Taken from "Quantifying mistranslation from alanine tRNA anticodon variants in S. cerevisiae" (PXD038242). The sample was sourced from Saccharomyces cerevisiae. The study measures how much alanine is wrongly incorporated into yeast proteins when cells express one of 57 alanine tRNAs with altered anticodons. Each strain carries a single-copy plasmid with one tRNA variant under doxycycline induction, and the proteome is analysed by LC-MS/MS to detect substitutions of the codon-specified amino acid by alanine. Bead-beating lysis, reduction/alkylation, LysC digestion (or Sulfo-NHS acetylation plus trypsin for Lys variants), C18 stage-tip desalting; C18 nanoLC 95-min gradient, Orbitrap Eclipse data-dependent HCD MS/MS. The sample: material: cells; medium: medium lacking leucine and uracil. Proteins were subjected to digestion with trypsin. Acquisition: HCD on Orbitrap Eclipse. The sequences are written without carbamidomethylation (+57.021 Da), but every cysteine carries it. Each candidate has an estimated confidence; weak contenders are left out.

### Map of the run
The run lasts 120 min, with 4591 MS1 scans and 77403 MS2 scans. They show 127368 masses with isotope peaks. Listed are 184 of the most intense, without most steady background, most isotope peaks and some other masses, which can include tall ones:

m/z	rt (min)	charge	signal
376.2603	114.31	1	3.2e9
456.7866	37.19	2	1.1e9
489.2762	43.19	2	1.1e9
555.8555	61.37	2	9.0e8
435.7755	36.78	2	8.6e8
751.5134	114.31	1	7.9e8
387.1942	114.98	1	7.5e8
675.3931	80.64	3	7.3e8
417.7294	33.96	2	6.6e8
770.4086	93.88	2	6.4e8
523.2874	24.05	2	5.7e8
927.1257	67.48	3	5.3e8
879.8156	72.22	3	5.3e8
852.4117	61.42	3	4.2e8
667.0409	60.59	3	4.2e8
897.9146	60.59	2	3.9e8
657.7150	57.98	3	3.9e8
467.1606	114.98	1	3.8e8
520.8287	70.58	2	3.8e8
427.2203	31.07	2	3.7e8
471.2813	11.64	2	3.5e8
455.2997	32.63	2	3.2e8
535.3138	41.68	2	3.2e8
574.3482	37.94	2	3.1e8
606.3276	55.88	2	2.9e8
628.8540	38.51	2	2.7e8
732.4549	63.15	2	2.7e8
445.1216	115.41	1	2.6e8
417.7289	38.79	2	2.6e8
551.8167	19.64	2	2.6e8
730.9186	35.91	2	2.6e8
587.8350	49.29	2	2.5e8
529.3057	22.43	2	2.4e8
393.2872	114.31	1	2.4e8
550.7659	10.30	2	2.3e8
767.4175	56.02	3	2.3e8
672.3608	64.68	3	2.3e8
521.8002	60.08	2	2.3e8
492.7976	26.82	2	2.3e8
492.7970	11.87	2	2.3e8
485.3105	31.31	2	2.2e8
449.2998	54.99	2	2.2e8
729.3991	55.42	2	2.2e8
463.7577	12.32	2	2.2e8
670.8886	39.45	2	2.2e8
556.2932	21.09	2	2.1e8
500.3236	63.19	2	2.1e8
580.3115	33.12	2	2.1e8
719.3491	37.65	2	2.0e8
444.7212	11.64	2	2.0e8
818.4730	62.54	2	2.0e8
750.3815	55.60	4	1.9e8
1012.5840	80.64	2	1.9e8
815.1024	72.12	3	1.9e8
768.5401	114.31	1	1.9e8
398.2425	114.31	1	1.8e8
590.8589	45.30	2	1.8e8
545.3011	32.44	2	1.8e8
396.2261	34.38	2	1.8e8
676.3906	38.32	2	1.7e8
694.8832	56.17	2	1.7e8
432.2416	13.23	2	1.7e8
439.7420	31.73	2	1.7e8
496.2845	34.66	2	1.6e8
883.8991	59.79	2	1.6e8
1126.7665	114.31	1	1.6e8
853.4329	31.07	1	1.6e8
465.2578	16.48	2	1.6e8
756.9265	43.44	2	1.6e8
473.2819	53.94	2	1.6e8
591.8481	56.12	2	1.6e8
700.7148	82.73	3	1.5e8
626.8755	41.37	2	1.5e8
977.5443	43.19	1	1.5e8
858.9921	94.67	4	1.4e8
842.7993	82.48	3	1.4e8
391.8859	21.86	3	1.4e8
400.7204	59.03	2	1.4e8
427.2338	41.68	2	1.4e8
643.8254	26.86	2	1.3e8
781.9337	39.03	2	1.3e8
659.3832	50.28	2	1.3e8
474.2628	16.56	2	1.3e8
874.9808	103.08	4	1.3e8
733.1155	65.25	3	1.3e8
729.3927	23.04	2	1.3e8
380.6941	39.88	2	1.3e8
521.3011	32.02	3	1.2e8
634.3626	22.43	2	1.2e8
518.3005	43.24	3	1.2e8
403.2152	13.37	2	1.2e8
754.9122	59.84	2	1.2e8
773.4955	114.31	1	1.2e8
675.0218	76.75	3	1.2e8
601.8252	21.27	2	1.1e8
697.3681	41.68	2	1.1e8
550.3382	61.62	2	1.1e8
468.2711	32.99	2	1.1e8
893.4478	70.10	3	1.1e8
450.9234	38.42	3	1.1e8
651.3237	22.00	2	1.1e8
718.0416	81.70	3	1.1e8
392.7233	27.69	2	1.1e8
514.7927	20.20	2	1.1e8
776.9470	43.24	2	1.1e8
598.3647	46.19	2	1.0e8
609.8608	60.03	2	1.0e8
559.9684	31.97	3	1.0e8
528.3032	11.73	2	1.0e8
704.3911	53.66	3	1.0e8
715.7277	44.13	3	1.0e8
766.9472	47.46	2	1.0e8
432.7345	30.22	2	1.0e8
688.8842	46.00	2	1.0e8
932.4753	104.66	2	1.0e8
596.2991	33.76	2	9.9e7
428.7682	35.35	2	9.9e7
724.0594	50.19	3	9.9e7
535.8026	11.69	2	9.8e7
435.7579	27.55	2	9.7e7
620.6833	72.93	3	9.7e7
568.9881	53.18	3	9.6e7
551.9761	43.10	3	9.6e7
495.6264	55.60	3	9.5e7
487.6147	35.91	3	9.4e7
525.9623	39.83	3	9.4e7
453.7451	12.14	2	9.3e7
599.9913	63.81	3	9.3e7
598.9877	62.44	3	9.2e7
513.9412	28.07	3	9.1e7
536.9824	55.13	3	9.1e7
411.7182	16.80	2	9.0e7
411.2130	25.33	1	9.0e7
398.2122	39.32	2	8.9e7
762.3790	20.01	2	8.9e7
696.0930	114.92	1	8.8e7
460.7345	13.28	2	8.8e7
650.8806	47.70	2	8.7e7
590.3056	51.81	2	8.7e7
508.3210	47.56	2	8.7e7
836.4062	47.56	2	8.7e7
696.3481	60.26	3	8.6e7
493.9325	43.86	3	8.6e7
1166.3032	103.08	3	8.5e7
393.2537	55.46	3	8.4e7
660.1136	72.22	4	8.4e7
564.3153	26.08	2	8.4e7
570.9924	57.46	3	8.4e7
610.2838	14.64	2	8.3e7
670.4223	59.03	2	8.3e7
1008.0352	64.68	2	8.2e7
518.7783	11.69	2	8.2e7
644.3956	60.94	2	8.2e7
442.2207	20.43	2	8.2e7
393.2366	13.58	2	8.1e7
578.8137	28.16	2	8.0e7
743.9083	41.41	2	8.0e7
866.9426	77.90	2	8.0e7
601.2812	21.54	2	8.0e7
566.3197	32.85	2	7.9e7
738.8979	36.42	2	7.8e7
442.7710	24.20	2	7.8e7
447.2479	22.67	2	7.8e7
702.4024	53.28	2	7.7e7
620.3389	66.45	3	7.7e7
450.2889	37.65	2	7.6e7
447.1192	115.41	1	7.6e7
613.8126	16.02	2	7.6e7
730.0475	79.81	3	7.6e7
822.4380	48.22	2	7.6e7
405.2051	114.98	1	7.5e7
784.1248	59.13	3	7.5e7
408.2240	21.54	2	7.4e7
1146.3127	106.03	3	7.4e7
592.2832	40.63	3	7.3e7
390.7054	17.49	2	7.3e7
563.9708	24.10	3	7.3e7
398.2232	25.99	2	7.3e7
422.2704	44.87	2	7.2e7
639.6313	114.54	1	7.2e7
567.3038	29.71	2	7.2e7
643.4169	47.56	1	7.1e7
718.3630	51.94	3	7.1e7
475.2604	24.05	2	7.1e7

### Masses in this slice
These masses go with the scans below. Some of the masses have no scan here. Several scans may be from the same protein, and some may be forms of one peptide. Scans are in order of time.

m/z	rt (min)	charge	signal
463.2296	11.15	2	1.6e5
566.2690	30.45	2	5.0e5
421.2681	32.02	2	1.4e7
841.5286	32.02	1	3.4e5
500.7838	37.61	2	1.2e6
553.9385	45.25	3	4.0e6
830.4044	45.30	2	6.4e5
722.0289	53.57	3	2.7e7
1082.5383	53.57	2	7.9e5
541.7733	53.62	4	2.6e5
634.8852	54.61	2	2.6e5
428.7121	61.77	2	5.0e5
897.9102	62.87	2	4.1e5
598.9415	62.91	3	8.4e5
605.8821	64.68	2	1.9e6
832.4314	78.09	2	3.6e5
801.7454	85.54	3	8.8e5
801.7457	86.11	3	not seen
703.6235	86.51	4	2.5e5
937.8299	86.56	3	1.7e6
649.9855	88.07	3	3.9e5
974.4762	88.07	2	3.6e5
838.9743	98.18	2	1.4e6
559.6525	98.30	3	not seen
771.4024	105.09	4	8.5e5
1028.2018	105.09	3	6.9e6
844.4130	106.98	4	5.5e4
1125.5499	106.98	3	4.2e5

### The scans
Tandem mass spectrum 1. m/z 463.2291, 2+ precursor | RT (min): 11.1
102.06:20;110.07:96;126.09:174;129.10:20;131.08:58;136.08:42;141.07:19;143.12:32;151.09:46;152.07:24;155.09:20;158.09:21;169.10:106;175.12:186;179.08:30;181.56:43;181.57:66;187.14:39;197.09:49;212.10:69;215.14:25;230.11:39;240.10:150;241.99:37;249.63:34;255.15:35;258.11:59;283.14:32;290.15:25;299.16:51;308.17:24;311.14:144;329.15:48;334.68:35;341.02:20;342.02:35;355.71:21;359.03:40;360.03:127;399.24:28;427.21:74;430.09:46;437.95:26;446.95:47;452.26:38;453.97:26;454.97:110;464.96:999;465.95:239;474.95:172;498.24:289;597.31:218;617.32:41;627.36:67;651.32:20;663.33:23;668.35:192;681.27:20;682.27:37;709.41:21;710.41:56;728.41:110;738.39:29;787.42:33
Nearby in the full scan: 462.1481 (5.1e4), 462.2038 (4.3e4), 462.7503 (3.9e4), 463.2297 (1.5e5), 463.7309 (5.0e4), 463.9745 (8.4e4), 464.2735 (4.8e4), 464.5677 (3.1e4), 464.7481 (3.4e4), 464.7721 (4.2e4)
Sequences that fit:
1. (ac)-GGTAVAHDR - high, 85%
Source protein: ATP-dependent 6-phosphofructokinase subunit alpha (PFK1, P16861)
Fragment matches: 175.12: y1, 290.15: y2, 427.21: y3, 498.24: y4, 249.63: y4^2, 597.31: y5, 299.16: y5^2, 668.35: y6, 334.68: y6^2, 258.11: b3, 329.15: b4, 158.09: y1-17, 651.32: y6-17, 240.10: b3-18, 311.14: b4-18, 230.11: a3, 308.17: internal VAH, 110.07: imm H

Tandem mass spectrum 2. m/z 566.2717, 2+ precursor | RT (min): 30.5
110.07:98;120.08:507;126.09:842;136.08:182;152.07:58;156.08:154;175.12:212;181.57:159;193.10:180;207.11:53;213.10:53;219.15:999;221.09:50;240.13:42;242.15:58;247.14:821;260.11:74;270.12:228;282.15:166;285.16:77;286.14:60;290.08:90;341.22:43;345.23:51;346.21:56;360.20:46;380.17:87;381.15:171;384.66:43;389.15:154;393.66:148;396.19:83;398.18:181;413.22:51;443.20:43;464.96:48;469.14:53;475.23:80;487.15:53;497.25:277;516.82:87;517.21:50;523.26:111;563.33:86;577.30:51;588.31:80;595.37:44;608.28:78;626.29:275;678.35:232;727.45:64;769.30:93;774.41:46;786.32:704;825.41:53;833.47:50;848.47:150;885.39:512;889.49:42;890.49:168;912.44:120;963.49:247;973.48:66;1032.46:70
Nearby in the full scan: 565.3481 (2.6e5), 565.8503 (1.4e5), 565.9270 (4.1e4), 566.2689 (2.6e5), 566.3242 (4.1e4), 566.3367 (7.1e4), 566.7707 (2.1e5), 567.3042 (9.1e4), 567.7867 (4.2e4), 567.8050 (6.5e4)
Sequences that fit:
1. VFVCEVQGGH - high, 90%
Source protein: ATP-dependent 6-phosphofructokinase subunit alpha (PFK1, P16861)
Fragment matches: 156.08: y1, 213.10: y2, 270.12: y3, 398.18: y4, 497.25: y5, 626.29: y6, 786.32: y7, 393.66: y7^2, 885.39: y8, 443.20: y8^2, 1032.46: y9, 247.14: b2, 346.21: b3, 380.17: y4-18, 381.15: y4-17, 608.28: y6-18, 769.30: y7-17, 384.66: y7-18^2, 219.15: a2, 260.11: internal VC, 285.16: internal VQG, 290.08: internal CE, 389.15: internal VCE, 517.21: internal CEVQ, 110.07: imm H, 120.08: imm F

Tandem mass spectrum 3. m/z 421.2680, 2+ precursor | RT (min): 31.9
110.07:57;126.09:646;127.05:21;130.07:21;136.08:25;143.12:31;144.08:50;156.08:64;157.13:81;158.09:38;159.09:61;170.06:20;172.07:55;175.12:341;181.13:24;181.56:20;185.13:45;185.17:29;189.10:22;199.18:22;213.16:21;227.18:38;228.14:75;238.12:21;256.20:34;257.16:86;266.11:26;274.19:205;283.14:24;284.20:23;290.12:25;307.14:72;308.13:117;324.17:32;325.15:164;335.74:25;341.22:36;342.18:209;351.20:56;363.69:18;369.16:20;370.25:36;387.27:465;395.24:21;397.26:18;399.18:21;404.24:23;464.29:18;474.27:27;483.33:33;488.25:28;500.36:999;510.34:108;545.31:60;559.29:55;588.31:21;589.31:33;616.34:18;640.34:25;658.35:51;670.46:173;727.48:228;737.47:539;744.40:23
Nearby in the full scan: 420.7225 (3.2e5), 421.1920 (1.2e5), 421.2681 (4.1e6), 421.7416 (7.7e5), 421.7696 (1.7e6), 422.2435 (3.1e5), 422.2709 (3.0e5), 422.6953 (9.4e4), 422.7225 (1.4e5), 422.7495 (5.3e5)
Sequences that fit:
1. NGK(ac)LLVR - very high, 99%
Source protein: ATP-dependent 6-phosphofructokinase subunit alpha (PFK1, P16861)
Fragment matches: 175.12: y1, 274.19: y2, 387.27: y3, 500.36: y4, 670.46: y5, 335.74: y5^2, 727.48: y6, 172.07: b2, 342.18: b3, 228.14: b4^2, 158.09: y1-17, 257.16: y2-17, 370.25: y3-17, 483.33: y4-17, 324.17: b3-18, 325.15: b3-17, 144.08: a2, 185.17: internal LV-28, 199.18: internal LL-28, 213.16: internal LV, 227.18: internal LL, 256.20: internal K(ac)L-28, 284.20: internal K(ac)L, 341.22: internal GK(ac)L, 126.09: imm K(ac)-17, 143.12: imm K(ac)

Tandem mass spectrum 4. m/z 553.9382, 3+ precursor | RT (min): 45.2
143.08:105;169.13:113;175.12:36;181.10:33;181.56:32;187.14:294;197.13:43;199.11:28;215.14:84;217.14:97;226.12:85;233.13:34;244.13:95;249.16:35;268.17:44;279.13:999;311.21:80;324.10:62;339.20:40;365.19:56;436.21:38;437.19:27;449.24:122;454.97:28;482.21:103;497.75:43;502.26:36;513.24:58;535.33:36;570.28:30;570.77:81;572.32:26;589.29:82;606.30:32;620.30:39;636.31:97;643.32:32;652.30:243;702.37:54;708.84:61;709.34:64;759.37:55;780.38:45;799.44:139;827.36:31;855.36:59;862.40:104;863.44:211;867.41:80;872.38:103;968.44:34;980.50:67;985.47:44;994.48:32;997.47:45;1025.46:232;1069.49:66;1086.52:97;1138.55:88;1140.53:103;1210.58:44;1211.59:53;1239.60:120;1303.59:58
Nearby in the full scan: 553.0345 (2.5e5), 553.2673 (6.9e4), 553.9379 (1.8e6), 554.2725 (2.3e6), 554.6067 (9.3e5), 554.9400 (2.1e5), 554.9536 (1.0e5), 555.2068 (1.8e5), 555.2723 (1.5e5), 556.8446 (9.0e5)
Sequences that fit:
1. AATLYCLSHGHK(ac)PY - very high, 99%
Source protein: ATP-dependent 6-phosphofructokinase subunit alpha (PFK1, P16861)
Fragment matches: 279.13: y2, 449.24: y3, 643.32: y5, 780.38: y6, 867.41: y7, 980.50: y8, 1140.53: y9, 570.77: y9^2, 1303.59: y10, 652.30: y10^2, 708.84: y11^2, 759.37: y12^2, 143.08: b2, 244.13: b3, 226.12: b3-18, 339.20: b4-18, 187.14: internal TL-28, 197.13: internal TL-18, 215.14: internal TL, 268.17: internal K(ac)P, 324.10: internal YC, 365.19: internal GHK(ac), 437.19: internal LYC, 502.26: internal HGHK(ac)

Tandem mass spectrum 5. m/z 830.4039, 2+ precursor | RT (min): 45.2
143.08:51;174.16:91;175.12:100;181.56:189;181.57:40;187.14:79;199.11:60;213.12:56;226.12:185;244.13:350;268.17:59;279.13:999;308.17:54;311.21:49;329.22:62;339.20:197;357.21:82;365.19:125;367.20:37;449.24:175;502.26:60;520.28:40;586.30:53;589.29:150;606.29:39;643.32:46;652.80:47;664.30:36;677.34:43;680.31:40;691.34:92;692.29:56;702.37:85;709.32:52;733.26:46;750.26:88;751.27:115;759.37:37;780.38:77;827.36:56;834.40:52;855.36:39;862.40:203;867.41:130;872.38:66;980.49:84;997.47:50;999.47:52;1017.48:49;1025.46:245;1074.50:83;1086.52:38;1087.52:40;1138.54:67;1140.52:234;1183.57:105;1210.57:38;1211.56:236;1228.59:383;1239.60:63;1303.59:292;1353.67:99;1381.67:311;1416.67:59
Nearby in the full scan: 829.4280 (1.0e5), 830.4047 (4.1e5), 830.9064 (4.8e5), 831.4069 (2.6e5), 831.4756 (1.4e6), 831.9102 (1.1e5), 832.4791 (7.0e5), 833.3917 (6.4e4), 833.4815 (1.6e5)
Same neutral mass as scan 4, in a different charge state and at about the same time. Recurring here: scan 4's y3, y5, y6, y7, y8, y9, y10 and y12^2.
Sequences that fit:
1. AATLYCLSHGHK(ac)PY - very high, 99%
Source protein: ATP-dependent 6-phosphofructokinase subunit alpha (PFK1, P16861)
Fragment matches: 279.13: y2, 449.24: y3, 586.30: y4, 643.32: y5, 780.38: y6, 867.41: y7, 980.49: y8, 1140.52: y9, 1303.59: y10, 1416.67: y11, 759.37: y12^2, 143.08: b2, 244.13: b3, 357.21: b4, 520.28: b5, 680.31: b6, 1017.48: b9, 1074.50: b10, 1211.56: b11, 606.29: b11^2, 1381.67: b12, 691.34: b12^2, 226.12: b3-18, 339.20: b4-18, 999.47: b9-18, 329.22: a4, 1183.57: a11, 1353.67: a12, 268.17: internal K(ac)P, 308.17: internal HK(ac), 365.19: internal GHK(ac)

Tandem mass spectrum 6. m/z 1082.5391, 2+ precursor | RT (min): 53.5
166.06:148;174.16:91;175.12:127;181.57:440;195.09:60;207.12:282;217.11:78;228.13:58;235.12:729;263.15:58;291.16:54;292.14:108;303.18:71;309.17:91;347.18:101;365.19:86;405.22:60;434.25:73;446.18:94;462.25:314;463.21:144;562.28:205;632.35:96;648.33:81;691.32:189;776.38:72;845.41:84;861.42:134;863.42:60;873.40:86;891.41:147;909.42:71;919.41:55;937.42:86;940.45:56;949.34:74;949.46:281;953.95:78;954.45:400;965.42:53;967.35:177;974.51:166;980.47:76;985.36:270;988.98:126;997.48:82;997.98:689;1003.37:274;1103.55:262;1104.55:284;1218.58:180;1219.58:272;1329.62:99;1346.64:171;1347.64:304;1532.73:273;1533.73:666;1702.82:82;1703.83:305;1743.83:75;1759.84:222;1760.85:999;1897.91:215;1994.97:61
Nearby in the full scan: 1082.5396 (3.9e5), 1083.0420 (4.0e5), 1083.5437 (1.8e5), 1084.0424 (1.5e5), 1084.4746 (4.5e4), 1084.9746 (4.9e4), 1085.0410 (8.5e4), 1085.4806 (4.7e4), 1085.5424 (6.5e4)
Sequences that fit:
1. AVPHGK(ac)WQDELK(ac)EVCQR - high, 90%
Source protein: ATP-dependent 6-phosphofructokinase subunit alpha (PFK1, P16861)
Fragment matches: 175.12: y1, 303.18: y2, 463.21: y3, 562.28: y4, 691.32: y5, 861.42: y6, 974.51: y7, 1103.55: y8, 1218.58: y9, 1346.64: y10, 1532.73: y11, 1702.82: y12, 1759.84: y13, 997.48: y15^2, 405.22: b4, 462.25: b5, 632.35: b6, 446.18: y3-17, 1329.62: y10-17, 988.98: y15-17^2, 434.25: a5, 292.14: internal PHG, 365.19: internal HGK(ac), 648.33: internal PHGK(ac)W, 776.38: internal PHGK(ac)WQ, 1104.55: y8+i

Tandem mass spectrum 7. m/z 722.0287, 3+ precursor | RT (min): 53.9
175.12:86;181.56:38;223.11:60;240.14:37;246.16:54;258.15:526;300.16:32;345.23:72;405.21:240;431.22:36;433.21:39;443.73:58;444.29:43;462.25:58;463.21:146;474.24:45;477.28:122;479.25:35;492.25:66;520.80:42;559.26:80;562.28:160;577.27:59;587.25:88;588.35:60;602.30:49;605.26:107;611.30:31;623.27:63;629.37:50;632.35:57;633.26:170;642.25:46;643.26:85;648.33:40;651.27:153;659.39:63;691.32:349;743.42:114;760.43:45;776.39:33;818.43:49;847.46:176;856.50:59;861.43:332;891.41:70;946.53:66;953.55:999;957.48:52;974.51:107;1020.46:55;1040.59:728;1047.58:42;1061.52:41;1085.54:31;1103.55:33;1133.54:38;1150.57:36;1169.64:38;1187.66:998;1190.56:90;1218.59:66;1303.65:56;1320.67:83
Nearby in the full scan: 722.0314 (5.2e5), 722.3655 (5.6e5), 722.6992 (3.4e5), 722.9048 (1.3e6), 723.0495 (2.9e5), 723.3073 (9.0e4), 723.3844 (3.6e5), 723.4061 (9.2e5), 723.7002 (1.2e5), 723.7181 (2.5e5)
The same neutral mass as scan 6, at another charge and at about the same time. Shared peaks include scan 6's y1, y3, y4, y5, y6, y7, y8 and y9.
Sequences that fit:
1. AVPHGK(ac)WQDELK(ac)EVCQR - high, 90%
Source protein: ATP-dependent 6-phosphofructokinase subunit alpha (PFK1, P16861)
Fragment matches: 175.12: y1, 463.21: y3, 562.28: y4, 691.32: y5, 861.43: y6, 431.22: y6^2, 974.51: y7, 1103.55: y8, 1218.59: y9, 462.25: b5, 632.35: b6, 818.43: b7, 1061.52: b9, 1190.56: b10, 1303.65: b11, 957.48: y7-17, 479.25: y7-17^2, 1085.54: y8-18, 559.26: internal K(ac)EVC, 648.33: internal PHGK(ac)W, 776.39: internal PHGK(ac)WQ

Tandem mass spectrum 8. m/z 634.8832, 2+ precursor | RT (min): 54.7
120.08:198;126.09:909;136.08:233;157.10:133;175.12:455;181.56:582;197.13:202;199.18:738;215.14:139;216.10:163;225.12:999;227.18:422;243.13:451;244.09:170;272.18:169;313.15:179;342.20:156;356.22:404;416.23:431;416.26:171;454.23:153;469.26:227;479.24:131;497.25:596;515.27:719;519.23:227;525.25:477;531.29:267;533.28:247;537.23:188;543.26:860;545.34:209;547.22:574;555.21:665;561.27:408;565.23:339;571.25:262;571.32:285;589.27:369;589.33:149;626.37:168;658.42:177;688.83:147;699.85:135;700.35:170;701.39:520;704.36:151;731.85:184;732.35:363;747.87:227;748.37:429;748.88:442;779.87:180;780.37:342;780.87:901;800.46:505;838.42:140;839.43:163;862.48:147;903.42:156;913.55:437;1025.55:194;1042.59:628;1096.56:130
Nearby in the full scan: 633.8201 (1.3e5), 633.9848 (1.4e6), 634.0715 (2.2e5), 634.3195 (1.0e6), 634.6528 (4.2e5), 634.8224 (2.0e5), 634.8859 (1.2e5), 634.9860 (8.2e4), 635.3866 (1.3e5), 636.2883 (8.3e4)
Sequences that fit:
1. LIEIVK(ac)DAK(ac)R - high, 90%
Source protein: Small ribosomal subunit protein bS21m (MRP21, P38175)
Fragment matches: 175.12: y1, 416.26: y3, 531.29: y4, 701.39: y5, 800.46: y6, 913.55: y7, 1042.59: y8, 227.18: b2, 356.22: b3, 199.18: a2, 626.37: parent-17^2, 342.20: internal EIV, 126.09: imm K(ac)-17

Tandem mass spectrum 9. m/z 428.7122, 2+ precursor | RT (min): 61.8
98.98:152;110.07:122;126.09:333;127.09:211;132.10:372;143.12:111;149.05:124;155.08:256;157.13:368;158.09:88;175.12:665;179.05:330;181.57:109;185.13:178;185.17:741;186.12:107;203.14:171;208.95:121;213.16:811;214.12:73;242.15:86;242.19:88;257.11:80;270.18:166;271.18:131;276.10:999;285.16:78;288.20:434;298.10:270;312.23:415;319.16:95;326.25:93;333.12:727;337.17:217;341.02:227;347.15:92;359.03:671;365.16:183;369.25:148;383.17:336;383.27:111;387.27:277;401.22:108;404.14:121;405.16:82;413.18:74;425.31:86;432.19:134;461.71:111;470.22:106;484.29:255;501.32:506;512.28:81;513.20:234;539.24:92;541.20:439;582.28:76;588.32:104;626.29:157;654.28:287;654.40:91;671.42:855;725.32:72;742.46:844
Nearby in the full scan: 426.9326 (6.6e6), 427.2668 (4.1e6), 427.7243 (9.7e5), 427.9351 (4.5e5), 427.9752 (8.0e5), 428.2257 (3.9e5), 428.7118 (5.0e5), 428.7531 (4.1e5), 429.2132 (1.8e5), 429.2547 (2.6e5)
Sequences that fit: no confident match

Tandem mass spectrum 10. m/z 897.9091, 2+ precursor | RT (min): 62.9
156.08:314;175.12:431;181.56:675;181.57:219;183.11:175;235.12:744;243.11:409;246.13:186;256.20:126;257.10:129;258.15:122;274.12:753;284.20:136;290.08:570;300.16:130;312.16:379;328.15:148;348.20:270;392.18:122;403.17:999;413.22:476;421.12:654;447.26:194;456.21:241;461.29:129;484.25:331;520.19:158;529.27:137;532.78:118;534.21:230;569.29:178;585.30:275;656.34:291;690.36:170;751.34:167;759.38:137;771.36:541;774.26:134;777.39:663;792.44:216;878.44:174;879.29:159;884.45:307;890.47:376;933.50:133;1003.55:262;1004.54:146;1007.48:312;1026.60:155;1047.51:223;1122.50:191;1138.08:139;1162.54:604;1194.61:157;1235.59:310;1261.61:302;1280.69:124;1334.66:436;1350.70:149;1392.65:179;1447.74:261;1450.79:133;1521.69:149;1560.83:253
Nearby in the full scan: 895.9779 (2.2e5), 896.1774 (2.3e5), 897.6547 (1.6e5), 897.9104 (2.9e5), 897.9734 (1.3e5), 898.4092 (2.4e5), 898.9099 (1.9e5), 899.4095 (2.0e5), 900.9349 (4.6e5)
Sequences that fit:
1. ICEMVDYIDATAK(ac)SH - very high, 99%
Source protein: ATP-dependent 6-phosphofructokinase subunit alpha (PFK1, P16861)
Fragment matches: 156.08: y1, 243.11: y2, 413.22: y3, 484.25: y4, 585.30: y5, 656.34: y6, 771.36: y7, 884.45: y8, 1047.51: y9, 1162.54: y10, 1261.61: y11, 1392.65: y12, 1521.69: y13, 274.12: b2, 403.17: b3, 534.21: b4, 246.13: a2, 300.16: internal IDA, 392.18: internal DYI, 421.12: internal CEM, 520.19: internal CEMV

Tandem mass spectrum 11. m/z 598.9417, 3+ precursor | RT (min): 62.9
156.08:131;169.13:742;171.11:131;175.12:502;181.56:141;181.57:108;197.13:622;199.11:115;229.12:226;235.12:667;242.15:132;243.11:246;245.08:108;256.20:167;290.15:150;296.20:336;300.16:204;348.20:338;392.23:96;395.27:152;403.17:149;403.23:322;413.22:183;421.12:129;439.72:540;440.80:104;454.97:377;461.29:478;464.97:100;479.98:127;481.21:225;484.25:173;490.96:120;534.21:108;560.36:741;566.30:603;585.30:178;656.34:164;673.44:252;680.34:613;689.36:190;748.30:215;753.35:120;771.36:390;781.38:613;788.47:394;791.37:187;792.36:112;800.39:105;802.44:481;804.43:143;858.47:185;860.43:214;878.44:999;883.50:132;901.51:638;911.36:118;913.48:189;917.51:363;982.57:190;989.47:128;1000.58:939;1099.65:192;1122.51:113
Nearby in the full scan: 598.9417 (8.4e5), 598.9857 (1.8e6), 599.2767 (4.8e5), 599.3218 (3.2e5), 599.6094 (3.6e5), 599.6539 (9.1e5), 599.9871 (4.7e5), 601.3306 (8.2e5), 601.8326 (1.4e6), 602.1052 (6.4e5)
Same neutral mass as scan 10, at another charge and at about the same time. Shared peaks include that scan's b4, y1, y2, y3, y4, y5, y6 and y7.
Sequences that fit:
1. ICEMVDYIDATAK(ac)SH - high, 90%
Source protein: ATP-dependent 6-phosphofructokinase subunit alpha (PFK1, P16861)
Fragment matches: 156.08: y1, 243.11: y2, 413.22: y3, 484.25: y4, 585.30: y5, 656.34: y6, 771.36: y7, 403.17: b3, 534.21: b4, 748.30: b6, 911.36: b7, 753.35: y7-18

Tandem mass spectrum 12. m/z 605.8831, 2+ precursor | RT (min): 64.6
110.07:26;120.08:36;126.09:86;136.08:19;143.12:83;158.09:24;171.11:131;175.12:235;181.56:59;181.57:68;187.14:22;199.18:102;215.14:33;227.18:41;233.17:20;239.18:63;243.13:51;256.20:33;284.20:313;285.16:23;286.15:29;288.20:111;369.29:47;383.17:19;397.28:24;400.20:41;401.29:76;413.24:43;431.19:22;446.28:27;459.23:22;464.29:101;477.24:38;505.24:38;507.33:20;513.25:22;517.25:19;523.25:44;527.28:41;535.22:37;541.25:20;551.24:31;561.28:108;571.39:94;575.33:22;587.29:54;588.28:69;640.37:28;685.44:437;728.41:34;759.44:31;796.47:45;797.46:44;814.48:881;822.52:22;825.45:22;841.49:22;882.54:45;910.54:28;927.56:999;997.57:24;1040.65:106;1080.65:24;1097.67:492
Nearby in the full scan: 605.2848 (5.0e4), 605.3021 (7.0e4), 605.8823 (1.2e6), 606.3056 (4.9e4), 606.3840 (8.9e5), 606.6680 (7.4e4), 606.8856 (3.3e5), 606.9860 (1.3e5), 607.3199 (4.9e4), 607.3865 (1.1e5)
Sequences that fit:
1. IGILENK(ac)IIR - very high, 99%
Source protein: ATP-dependent 6-phosphofructokinase subunit alpha (PFK1, P16861)
Fragment matches: 175.12: y1, 288.20: y2, 401.29: y3, 571.39: y4, 685.44: y5, 814.48: y6, 927.56: y7, 464.29: y7^2, 1040.65: y8, 1097.67: y9, 171.11: b2, 284.20: b3, 397.28: b4, 640.37: b6, 158.09: y1-17, 796.47: y6-18, 797.46: y6-17, 910.54: y7-17, 1080.65: y9-17, 143.12: a2, 256.20: a3, 369.29: a4, 199.18: internal IL-28, 215.14: internal LE-28, 227.18: internal IL, 243.13: internal LE, 285.16: internal NK(ac), 413.24: internal GILE, 527.28: internal LENK(ac), 126.09: imm K(ac)-17

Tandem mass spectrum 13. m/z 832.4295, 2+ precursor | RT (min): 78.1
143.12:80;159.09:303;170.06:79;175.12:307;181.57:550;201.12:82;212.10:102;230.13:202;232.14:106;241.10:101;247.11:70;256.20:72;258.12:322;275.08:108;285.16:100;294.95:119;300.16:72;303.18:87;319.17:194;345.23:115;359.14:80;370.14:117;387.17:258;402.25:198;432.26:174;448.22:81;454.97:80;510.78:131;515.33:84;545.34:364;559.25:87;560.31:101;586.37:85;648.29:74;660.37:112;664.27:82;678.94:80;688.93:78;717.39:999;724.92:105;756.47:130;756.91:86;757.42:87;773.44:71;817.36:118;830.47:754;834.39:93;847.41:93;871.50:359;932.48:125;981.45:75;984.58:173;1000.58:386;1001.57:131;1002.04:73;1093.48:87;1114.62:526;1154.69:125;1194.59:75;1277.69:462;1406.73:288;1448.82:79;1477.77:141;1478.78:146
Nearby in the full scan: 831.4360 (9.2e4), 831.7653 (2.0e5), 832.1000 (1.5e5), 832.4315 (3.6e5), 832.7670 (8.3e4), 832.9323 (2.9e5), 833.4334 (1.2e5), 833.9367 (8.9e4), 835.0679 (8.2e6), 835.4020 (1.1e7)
Sequences that fit:
1. WAEYNK(ac)IGDILSGR - very high, 99%
Source protein: ATP-dependent 6-phosphofructokinase subunit alpha (PFK1, P16861)
Fragment matches: 175.12: y1, 232.14: y2, 319.17: y3, 432.26: y4, 545.34: y5, 660.37: y6, 717.39: y7, 830.47: y8, 1000.58: y9, 1114.62: y10, 1277.69: y11, 1406.73: y12, 1477.77: y13, 258.12: b2, 387.17: b3, 664.27: b5, 834.39: b6, 817.36: b6-17, 230.13: a2, 201.12: internal LS, 285.16: internal NK(ac), 448.22: internal YNK(ac), 143.12: imm K(ac), 159.09: imm W, 1478.78: y13+i

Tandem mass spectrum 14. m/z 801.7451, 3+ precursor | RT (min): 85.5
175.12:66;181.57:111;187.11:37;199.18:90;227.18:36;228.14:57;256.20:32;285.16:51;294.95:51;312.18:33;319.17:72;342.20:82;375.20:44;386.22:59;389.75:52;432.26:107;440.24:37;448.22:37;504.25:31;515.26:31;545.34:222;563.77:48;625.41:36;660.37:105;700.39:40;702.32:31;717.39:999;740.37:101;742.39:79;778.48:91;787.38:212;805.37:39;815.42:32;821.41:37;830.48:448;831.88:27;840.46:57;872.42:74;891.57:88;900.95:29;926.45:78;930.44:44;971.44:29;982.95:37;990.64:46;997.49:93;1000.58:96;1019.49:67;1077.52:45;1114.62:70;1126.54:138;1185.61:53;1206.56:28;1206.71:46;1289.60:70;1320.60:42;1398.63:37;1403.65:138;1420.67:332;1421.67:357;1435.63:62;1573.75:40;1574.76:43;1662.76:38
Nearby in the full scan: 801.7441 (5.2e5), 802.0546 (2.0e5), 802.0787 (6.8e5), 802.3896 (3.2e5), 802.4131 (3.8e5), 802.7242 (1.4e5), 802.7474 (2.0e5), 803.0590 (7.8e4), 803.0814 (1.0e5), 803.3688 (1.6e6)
Against scan 13, the neutral mass is about 739.37 Da heavier. The peaks in common include that scan's y3, y4, y5, y6, y7, y8, y9 and y10. Moved by the same mass: that scan's b2 to 997.49 (b8 here), b3 to 1126.54 (b9 here), b5 to 1403.65 (b11 here), b6 to 1573.75 (b12 here).
Sequences that fit:
1. K(ac)GFEVHWAEYNK(ac)IGDILSGR - high, 90%
Source protein: ATP-dependent 6-phosphofructokinase subunit alpha (PFK1, P16861)
Fragment matches: 175.12: y1, 319.17: y3, 432.26: y4, 545.34: y5, 660.37: y6, 717.39: y7, 830.48: y8, 1000.58: y9, 1114.62: y10, 900.95: y15^2, 228.14: b2, 375.20: b3, 504.25: b4, 740.37: b6, 926.45: b7, 997.49: b8, 1126.54: b9, 563.77: b9^2, 1289.60: b10, 1403.65: b11, 702.32: b11^2, 1573.75: b12, 787.38: b12^2, 872.42: b14^2, 199.18: internal IL-28, 227.18: internal IL, 285.16: internal NK(ac), 342.20: internal DIL, 448.22: internal YNK(ac), 1574.76: b12+i

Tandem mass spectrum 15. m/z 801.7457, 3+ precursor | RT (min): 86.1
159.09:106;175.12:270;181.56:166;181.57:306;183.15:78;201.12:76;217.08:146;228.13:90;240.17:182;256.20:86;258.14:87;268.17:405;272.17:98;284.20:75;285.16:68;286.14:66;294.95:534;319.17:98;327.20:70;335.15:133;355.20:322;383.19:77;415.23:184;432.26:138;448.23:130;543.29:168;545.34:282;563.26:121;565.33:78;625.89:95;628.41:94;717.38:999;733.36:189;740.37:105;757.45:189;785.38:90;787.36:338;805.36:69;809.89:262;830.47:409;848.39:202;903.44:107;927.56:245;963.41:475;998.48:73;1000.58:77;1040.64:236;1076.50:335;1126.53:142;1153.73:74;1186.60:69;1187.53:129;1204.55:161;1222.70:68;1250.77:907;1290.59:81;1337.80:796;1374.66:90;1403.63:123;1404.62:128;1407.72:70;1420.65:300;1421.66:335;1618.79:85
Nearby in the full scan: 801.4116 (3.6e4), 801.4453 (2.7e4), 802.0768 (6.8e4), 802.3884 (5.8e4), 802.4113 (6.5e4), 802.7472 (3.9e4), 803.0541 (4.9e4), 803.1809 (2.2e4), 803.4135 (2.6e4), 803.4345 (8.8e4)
Same precursor as scan 14. Shared peaks include scan 14's b12^2, y1, y3, y4, y5, y7, y8 and y9.
Sequences that fit:
1. K(ac)GFEVHWAEYNK(ac)IGDILSGR - high, 90%
Source protein: ATP-dependent 6-phosphofructokinase subunit alpha (PFK1, P16861)
Fragment matches: 175.12: y1, 319.17: y3, 432.26: y4, 545.34: y5, 717.38: y7, 830.47: y8, 1000.58: y9, 228.13: b2, 740.37: b6, 1126.53: b9, 1403.63: b11, 787.36: b12^2, 415.23: y4-17, 258.14: internal LSG, 286.14: internal IGD, 159.09: imm W, 1404.62: b11+i

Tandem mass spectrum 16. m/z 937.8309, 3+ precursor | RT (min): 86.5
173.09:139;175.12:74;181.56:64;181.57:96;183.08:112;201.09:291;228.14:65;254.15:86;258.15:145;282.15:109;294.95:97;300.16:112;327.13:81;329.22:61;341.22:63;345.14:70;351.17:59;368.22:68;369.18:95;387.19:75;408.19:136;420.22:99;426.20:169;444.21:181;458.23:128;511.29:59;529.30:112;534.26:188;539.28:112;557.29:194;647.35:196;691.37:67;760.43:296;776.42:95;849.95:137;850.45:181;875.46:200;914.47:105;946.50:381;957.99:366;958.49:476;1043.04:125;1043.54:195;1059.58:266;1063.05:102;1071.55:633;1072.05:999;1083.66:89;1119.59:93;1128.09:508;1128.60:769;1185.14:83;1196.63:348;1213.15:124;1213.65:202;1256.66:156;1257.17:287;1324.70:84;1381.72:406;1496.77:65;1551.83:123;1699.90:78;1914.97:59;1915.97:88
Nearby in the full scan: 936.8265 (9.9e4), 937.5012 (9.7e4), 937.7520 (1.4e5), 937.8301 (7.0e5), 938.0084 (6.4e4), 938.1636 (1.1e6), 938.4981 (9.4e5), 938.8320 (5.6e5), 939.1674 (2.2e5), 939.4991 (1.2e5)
Sequences that fit:
1. EAVSGILGK(ac)SEFK(ac)GQHLADILNSASR - high, 90%
Source protein: Small glutamine-rich tetratricopeptide repeat-containing protein 2 (SGT2, Q12118)
Fragment matches: 175.12: y1, 420.22: y4, 534.26: y5, 647.35: y6, 760.43: y7, 875.46: y8, 946.50: y9, 1059.58: y10, 1196.63: y11, 1324.70: y12, 1381.72: y13, 691.37: y13^2, 1551.83: y14, 776.42: y14^2, 849.95: y15^2, 914.47: y16^2, 1914.97: y17, 957.99: y17^2, 1043.04: y18^2, 1071.55: y19^2, 1128.09: y20^2, 1213.15: y22^2, 1256.66: y23^2, 201.09: b2, 300.16: b3, 387.19: b4, 444.21: b5, 557.29: b6, 1063.05: y19-17^2, 1119.59: y20-17^2, 183.08: b2-18, 282.15: b3-18, 369.18: b4-18, 426.20: b5-18, 539.28: b6-18, 173.09: a2, 529.30: a6, 228.14: internal GK(ac), 258.15: internal K(ac)S, 341.22: internal LGK(ac), 850.45: y15^2+i, 958.49: y17^2+i, 1043.54: y18^2+i, 1072.05: y19^2+i, 1128.60: y20^2+i, 1213.65: y22^2+i, 1257.17: y23^2+i, 1915.97: y17+i

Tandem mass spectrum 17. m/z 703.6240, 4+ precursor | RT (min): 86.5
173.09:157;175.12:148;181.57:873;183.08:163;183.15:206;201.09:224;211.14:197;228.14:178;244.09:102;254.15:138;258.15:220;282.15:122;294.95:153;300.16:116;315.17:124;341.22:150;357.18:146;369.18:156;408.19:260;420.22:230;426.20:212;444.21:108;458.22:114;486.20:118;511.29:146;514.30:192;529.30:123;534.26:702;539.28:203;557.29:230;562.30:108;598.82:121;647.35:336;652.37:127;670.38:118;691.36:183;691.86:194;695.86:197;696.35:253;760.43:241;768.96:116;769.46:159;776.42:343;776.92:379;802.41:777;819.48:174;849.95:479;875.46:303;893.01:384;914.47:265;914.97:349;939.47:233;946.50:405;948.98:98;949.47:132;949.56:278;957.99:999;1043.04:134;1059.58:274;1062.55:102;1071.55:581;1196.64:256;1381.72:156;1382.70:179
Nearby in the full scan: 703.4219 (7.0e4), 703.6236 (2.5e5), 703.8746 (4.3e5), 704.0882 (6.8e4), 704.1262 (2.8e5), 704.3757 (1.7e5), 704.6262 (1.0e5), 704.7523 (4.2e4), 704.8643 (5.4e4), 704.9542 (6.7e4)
Same neutral mass as scan 16, in a different charge state and at about the same time. The peaks in common include scan 16's y13, y13^2, y14^2, y15^2, y16^2, y17^2, y18^2 and y19^2.
Sequences that fit:
1. EAVSGILGK(ac)SEFK(ac)GQHLADILNSASR - high, 90%
Source protein: Small glutamine-rich tetratricopeptide repeat-containing protein 2 (SGT2, Q12118)
Fragment matches: 175.12: y1, 420.22: y4, 534.26: y5, 647.35: y6, 760.43: y7, 875.46: y8, 946.50: y9, 1059.58: y10, 1196.64: y11, 598.82: y11^2, 1381.72: y13, 691.36: y13^2, 776.42: y14^2, 849.95: y15^2, 914.47: y16^2, 957.99: y17^2, 1043.04: y18^2, 1071.55: y19^2, 201.09: b2, 300.16: b3, 444.21: b5, 557.29: b6, 670.38: b7, 539.28: b15^3, 948.98: y17-18^2, 949.47: y17-17^2, 1062.55: y19-18^2, 183.08: b2-18, 282.15: b3-18, 369.18: b4-18, 426.20: b5-18, 652.37: b7-18, 173.09: a2, 529.30: a6, 228.14: internal GK(ac), 258.15: internal K(ac)S, 315.17: internal GK(ac)S, 341.22: internal LGK(ac), 691.86: y13^2+i, 776.92: y14^2+i, 914.97: y16^2+i

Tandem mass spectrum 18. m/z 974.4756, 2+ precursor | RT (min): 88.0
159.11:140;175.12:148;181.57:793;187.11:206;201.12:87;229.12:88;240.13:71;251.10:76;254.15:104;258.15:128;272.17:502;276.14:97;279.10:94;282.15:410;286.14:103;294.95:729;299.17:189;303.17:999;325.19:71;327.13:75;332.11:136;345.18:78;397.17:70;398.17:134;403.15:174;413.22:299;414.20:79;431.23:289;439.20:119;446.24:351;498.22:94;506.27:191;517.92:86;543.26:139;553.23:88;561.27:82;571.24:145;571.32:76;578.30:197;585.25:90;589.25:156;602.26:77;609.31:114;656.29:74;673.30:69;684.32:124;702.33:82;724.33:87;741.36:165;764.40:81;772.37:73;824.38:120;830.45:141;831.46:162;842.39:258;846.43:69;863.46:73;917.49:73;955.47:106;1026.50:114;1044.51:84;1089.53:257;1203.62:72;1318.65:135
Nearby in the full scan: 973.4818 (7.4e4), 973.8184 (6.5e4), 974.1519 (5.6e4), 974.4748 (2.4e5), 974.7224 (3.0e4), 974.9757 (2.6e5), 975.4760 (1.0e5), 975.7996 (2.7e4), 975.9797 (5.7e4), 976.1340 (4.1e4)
Sequences that fit:
1. SVASEDLGTIAYYFQK(ac)N - very high, 99%
Source protein: ATP-dependent 6-phosphofructokinase subunit alpha (PFK1, P16861)
Fragment matches: 303.17: y2, 431.23: y3, 578.30: y4, 741.36: y5, 187.11: b2, 258.15: b3, 345.18: b4, 589.25: b6, 702.33: b7, 1044.51: b11, 286.14: y2-17, 413.22: y3-18, 414.20: y3-17, 561.27: y4-17, 724.33: y5-17, 240.13: b3-18, 571.24: b6-18, 684.32: b7-18, 842.39: b9-18, 955.47: b10-18, 1026.50: b11-18, 159.11: a2, 332.11: internal SED, 398.17: internal AYY, 403.15: internal ASED, 439.20: internal YFQ, 446.24: internal FQK(ac), 602.26: internal YYFQ, 609.31: internal YFQK(ac)

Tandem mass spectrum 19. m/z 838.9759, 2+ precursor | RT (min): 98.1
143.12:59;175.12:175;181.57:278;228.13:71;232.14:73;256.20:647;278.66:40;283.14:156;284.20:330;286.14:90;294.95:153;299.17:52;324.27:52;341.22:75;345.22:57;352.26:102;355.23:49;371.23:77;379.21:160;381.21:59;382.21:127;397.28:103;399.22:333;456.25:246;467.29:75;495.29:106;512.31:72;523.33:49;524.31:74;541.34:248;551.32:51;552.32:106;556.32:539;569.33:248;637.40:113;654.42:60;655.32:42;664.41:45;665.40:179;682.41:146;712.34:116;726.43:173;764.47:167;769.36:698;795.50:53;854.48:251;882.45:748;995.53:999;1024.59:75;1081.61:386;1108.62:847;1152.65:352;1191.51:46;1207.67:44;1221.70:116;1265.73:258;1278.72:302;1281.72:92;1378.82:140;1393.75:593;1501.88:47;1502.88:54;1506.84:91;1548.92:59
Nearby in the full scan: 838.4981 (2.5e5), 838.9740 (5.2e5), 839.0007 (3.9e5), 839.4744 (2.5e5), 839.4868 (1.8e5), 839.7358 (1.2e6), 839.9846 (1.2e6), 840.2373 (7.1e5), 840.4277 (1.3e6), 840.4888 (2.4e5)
Sequences that fit:
1. K(ac)LDGLIILGGFEGFR - very high, 99%
Source protein: ATP-dependent 6-phosphofructokinase subunit alpha (PFK1, P16861)
Fragment matches: 175.12: y1, 379.21: y3, 655.32: y5, 712.34: y6, 769.36: y7, 882.45: y8, 995.53: y9, 1108.62: y10, 1221.70: y11, 1278.72: y12, 1393.75: y13, 1506.84: y14, 284.20: b2, 399.22: b3, 456.25: b4, 569.33: b5, 682.41: b6, 795.50: b7, 381.21: b3-18, 551.32: b5-18, 664.41: b6-18, 1281.72: b12-17, 143.12: a1, 256.20: a2, 371.23: a3, 541.34: a5, 654.42: a6, 228.13: internal LGG, 286.14: internal LDG, 341.22: internal ILGG, 397.28: internal GLII

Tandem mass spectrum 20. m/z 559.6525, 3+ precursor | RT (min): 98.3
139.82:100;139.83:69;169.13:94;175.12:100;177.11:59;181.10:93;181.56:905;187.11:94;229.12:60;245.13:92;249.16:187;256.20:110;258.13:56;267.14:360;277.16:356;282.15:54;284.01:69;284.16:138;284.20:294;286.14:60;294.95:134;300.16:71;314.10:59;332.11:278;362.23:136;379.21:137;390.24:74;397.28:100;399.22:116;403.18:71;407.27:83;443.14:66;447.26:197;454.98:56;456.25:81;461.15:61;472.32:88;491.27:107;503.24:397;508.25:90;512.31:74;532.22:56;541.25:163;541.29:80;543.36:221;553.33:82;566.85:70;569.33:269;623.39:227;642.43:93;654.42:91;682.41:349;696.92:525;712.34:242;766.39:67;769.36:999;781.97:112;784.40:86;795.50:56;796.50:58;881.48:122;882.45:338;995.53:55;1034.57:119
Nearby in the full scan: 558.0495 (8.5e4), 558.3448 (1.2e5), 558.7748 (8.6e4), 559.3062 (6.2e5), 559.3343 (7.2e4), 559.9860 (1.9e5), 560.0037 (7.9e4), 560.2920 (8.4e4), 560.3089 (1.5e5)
Same neutral mass as scan 19, in a different charge state and at about the same time. Shared peaks include scan 19's b6, b7, y1, y3, y6, y7, y8 and y9.
Sequences that fit:
1. K(ac)LDGLIILGGFEGFR - very high, 99%
Source protein: ATP-dependent 6-phosphofructokinase subunit alpha (PFK1, P16861)
Fragment matches: 175.12: y1, 379.21: y3, 508.25: y4, 712.34: y6, 769.36: y7, 882.45: y8, 995.53: y9, 284.20: b2, 399.22: b3, 456.25: b4, 569.33: b5, 682.41: b6, 795.50: b7, 256.20: a2, 654.42: a6, 286.14: internal LDG, 397.28: internal GLII

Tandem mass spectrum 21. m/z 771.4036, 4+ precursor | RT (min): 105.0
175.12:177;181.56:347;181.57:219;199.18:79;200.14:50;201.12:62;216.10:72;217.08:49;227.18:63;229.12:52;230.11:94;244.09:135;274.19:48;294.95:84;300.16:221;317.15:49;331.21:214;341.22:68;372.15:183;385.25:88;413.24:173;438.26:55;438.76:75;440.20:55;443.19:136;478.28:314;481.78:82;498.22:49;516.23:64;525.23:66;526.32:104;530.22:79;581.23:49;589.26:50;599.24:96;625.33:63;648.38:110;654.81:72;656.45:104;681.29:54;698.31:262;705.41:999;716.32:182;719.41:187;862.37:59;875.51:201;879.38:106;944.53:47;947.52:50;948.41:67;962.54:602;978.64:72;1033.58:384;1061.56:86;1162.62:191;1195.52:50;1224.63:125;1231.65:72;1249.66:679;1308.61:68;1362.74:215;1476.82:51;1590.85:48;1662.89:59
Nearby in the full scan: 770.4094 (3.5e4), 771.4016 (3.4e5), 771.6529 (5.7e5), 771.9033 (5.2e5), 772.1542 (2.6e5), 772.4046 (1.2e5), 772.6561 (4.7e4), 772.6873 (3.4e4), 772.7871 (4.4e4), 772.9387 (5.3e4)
Sequences that fit:
1. NEQASSVYSTQLLADIISEASK(ac)GK(ac)FGVR - high, 90%
Source protein: ATP-dependent 6-phosphofructokinase subunit alpha (PFK1, P16861)
Fragment matches: 175.12: y1, 274.19: y2, 331.21: y3, 478.28: y4, 648.38: y5, 705.41: y6, 875.51: y7, 438.26: y7^2, 962.54: y8, 481.78: y8^2, 1033.58: y9, 1162.62: y10, 1249.66: y11, 625.33: y11^2, 1362.74: y12, 1590.85: y14, 944.53: y17^2, 244.09: b2, 372.15: b3, 443.19: b4, 530.22: b5, 716.32: b7, 879.38: b8, 1195.52: b11, 1308.61: b12, 1231.65: y11-18, 599.24: b6-18, 698.31: b7-18, 862.37: b8-17, 948.41: b9-18, 216.10: a2, 199.18: internal LL-28, 201.12: internal IS, 217.08: internal SE, 227.18: internal LL, 229.12: internal DI, 230.11: internal TQ, 300.16: internal LAD, 317.15: internal STQ, 413.24: internal LLAD

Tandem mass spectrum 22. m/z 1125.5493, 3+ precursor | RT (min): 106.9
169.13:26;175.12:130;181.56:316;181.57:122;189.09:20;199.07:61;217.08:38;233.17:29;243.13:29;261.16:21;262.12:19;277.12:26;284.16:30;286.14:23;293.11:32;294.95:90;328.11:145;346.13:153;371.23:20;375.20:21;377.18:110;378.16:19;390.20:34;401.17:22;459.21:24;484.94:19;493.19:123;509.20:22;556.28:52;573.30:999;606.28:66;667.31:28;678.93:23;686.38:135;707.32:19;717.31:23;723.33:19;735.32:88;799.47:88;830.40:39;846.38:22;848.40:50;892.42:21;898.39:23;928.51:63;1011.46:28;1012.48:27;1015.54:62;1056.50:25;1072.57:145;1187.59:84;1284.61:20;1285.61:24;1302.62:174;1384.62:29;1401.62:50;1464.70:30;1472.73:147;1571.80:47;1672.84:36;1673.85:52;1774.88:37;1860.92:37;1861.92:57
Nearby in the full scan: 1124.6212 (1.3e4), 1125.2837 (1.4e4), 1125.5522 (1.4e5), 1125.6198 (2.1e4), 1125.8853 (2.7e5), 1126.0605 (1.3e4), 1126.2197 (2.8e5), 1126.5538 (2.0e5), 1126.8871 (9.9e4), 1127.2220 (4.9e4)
Sequences that fit:
1. DTEFIELYENFLSTTVK(ac)DDGSELLPVSDR - very high, 99%
Source protein: ATP-dependent 6-phosphofructokinase subunit alpha (PFK1, P16861)
Fragment matches: 175.12: y1, 377.18: y3, 573.30: y5, 686.38: y6, 799.47: y7, 928.51: y8, 1015.54: y9, 1072.57: y10, 1187.59: y11, 1302.62: y12, 1472.73: y13, 1571.80: y14, 1672.84: y15, 1860.92: y17, 217.08: b2, 346.13: b3, 493.19: b4, 606.28: b5, 735.32: b6, 848.40: b7, 1011.46: b8, 1401.62: b11, 556.28: y5-17, 1284.61: y12-18, 199.07: b2-18, 328.11: b3-18, 717.31: b6-18, 830.40: b7-18, 189.09: a2, 707.32: a6, 233.17: internal FI-28, 243.13: internal IE, 261.16: internal FI, 262.12: internal NF, 277.12: internal EF, 284.16: internal PVS, 286.14: internal K(ac)D, 293.11: internal YE, 371.23: internal TVK(ac), 375.20: internal NFL, 378.16: internal TEF, 390.20: internal EFI, 401.17: internal K(ac)DD, 1285.61: y12-18+i, 1673.85: y15+i, 1861.92: y17+i

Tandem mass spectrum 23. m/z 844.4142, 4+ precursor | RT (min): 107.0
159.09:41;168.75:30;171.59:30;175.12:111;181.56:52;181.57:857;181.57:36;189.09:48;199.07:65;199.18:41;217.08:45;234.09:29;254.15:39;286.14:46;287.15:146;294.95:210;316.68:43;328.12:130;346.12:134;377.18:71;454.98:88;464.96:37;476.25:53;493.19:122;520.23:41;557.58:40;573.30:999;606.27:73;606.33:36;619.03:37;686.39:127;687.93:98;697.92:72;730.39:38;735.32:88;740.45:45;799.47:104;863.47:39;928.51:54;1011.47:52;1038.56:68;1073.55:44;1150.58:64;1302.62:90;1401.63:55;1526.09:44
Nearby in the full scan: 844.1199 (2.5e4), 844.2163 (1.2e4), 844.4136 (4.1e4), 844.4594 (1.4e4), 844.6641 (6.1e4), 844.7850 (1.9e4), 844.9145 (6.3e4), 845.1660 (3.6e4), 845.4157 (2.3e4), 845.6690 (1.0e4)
Same neutral mass as scan 22, in a different charge state and at about the same time. Recurring here: scan 22's b11, y1, y3, y5, y6, y7, y8 and y12.
Sequences that fit:
1. DTEFIELYENFLSTTVK(ac)DDGSELLPVSDR - very high, 99%
Source protein: ATP-dependent 6-phosphofructokinase subunit alpha (PFK1, P16861)
Fragment matches: 175.12: y1, 377.18: y3, 476.25: y4, 573.30: y5, 287.15: y5^2, 686.39: y6, 799.47: y7, 928.51: y8, 1302.62: y12, 217.08: b2, 346.12: b3, 493.19: b4, 606.27: b5, 735.32: b6, 1011.47: b8, 1401.63: b11, 199.07: b2-18, 328.12: b3-18, 189.09: a2, 286.14: internal K(ac)D

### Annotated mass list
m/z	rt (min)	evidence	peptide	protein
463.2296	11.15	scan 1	(ac)-GGTAVAHDR	PFK1
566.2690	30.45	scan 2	VFVCEVQGGH	PFK1
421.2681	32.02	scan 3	NGK(ac)LLVR	PFK1
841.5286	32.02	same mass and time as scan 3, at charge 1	NGK(ac)LLVR	PFK1
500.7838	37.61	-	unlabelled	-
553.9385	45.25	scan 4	AATLYCLSHGHK(ac)PY	PFK1
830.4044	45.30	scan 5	AATLYCLSHGHK(ac)PY	PFK1
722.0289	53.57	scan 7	AVPHGK(ac)WQDELK(ac)EVCQR	PFK1
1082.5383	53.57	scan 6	AVPHGK(ac)WQDELK(ac)EVCQR	PFK1
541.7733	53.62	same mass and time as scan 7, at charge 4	AVPHGK(ac)WQDELK(ac)EVCQR	PFK1
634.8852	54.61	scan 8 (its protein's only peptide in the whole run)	LIEIVK(ac)DAK(ac)R	MRP21 (rests on one peptide)
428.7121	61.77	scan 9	unlabelled	-
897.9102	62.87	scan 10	ICEMVDYIDATAK(ac)SH	PFK1
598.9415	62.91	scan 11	ICEMVDYIDATAK(ac)SH	PFK1
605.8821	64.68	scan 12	IGILENK(ac)IIR	PFK1
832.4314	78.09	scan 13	WAEYNK(ac)IGDILSGR	PFK1
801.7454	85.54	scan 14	K(ac)GFEVHWAEYNK(ac)IGDILSGR	PFK1
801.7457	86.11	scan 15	K(ac)GFEVHWAEYNK(ac)IGDILSGR	PFK1
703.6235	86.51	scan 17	EAVSGILGK(ac)SEFK(ac)GQHLADILNSASR	SGT2
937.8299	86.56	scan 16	EAVSGILGK(ac)SEFK(ac)GQHLADILNSASR	SGT2
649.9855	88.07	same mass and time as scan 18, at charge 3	SVASEDLGTIAYYFQK(ac)N	PFK1
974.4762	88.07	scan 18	SVASEDLGTIAYYFQK(ac)N	PFK1
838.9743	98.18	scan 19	K(ac)LDGLIILGGFEGFR	PFK1
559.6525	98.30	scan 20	K(ac)LDGLIILGGFEGFR	PFK1
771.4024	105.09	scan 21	NEQASSVYSTQLLADIISEASK(ac)GK(ac)FGVR	PFK1
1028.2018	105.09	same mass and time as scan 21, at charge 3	NEQASSVYSTQLLADIISEASK(ac)GK(ac)FGVR	PFK1
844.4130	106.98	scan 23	DTEFIELYENFLSTTVK(ac)DDGSELLPVSDR	PFK1
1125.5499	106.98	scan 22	DTEFIELYENFLSTTVK(ac)DDGSELLPVSDR	PFK1

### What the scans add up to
- Scans 1, 2, 3, 4, 5, 6, 7, 10, 11, 12, 13, 14, 15, 18, 19, 20, 21, 22 and 23: 13 peptides of ATP-dependent 6-phosphofructokinase subunit alpha (PFK1, P16861). These scans cover residues 375-389, 424-440, 492-500, 526-535, 565-593, 614-627, 666-697, 761-770, 819-853 and 953-972 of its 987 residues.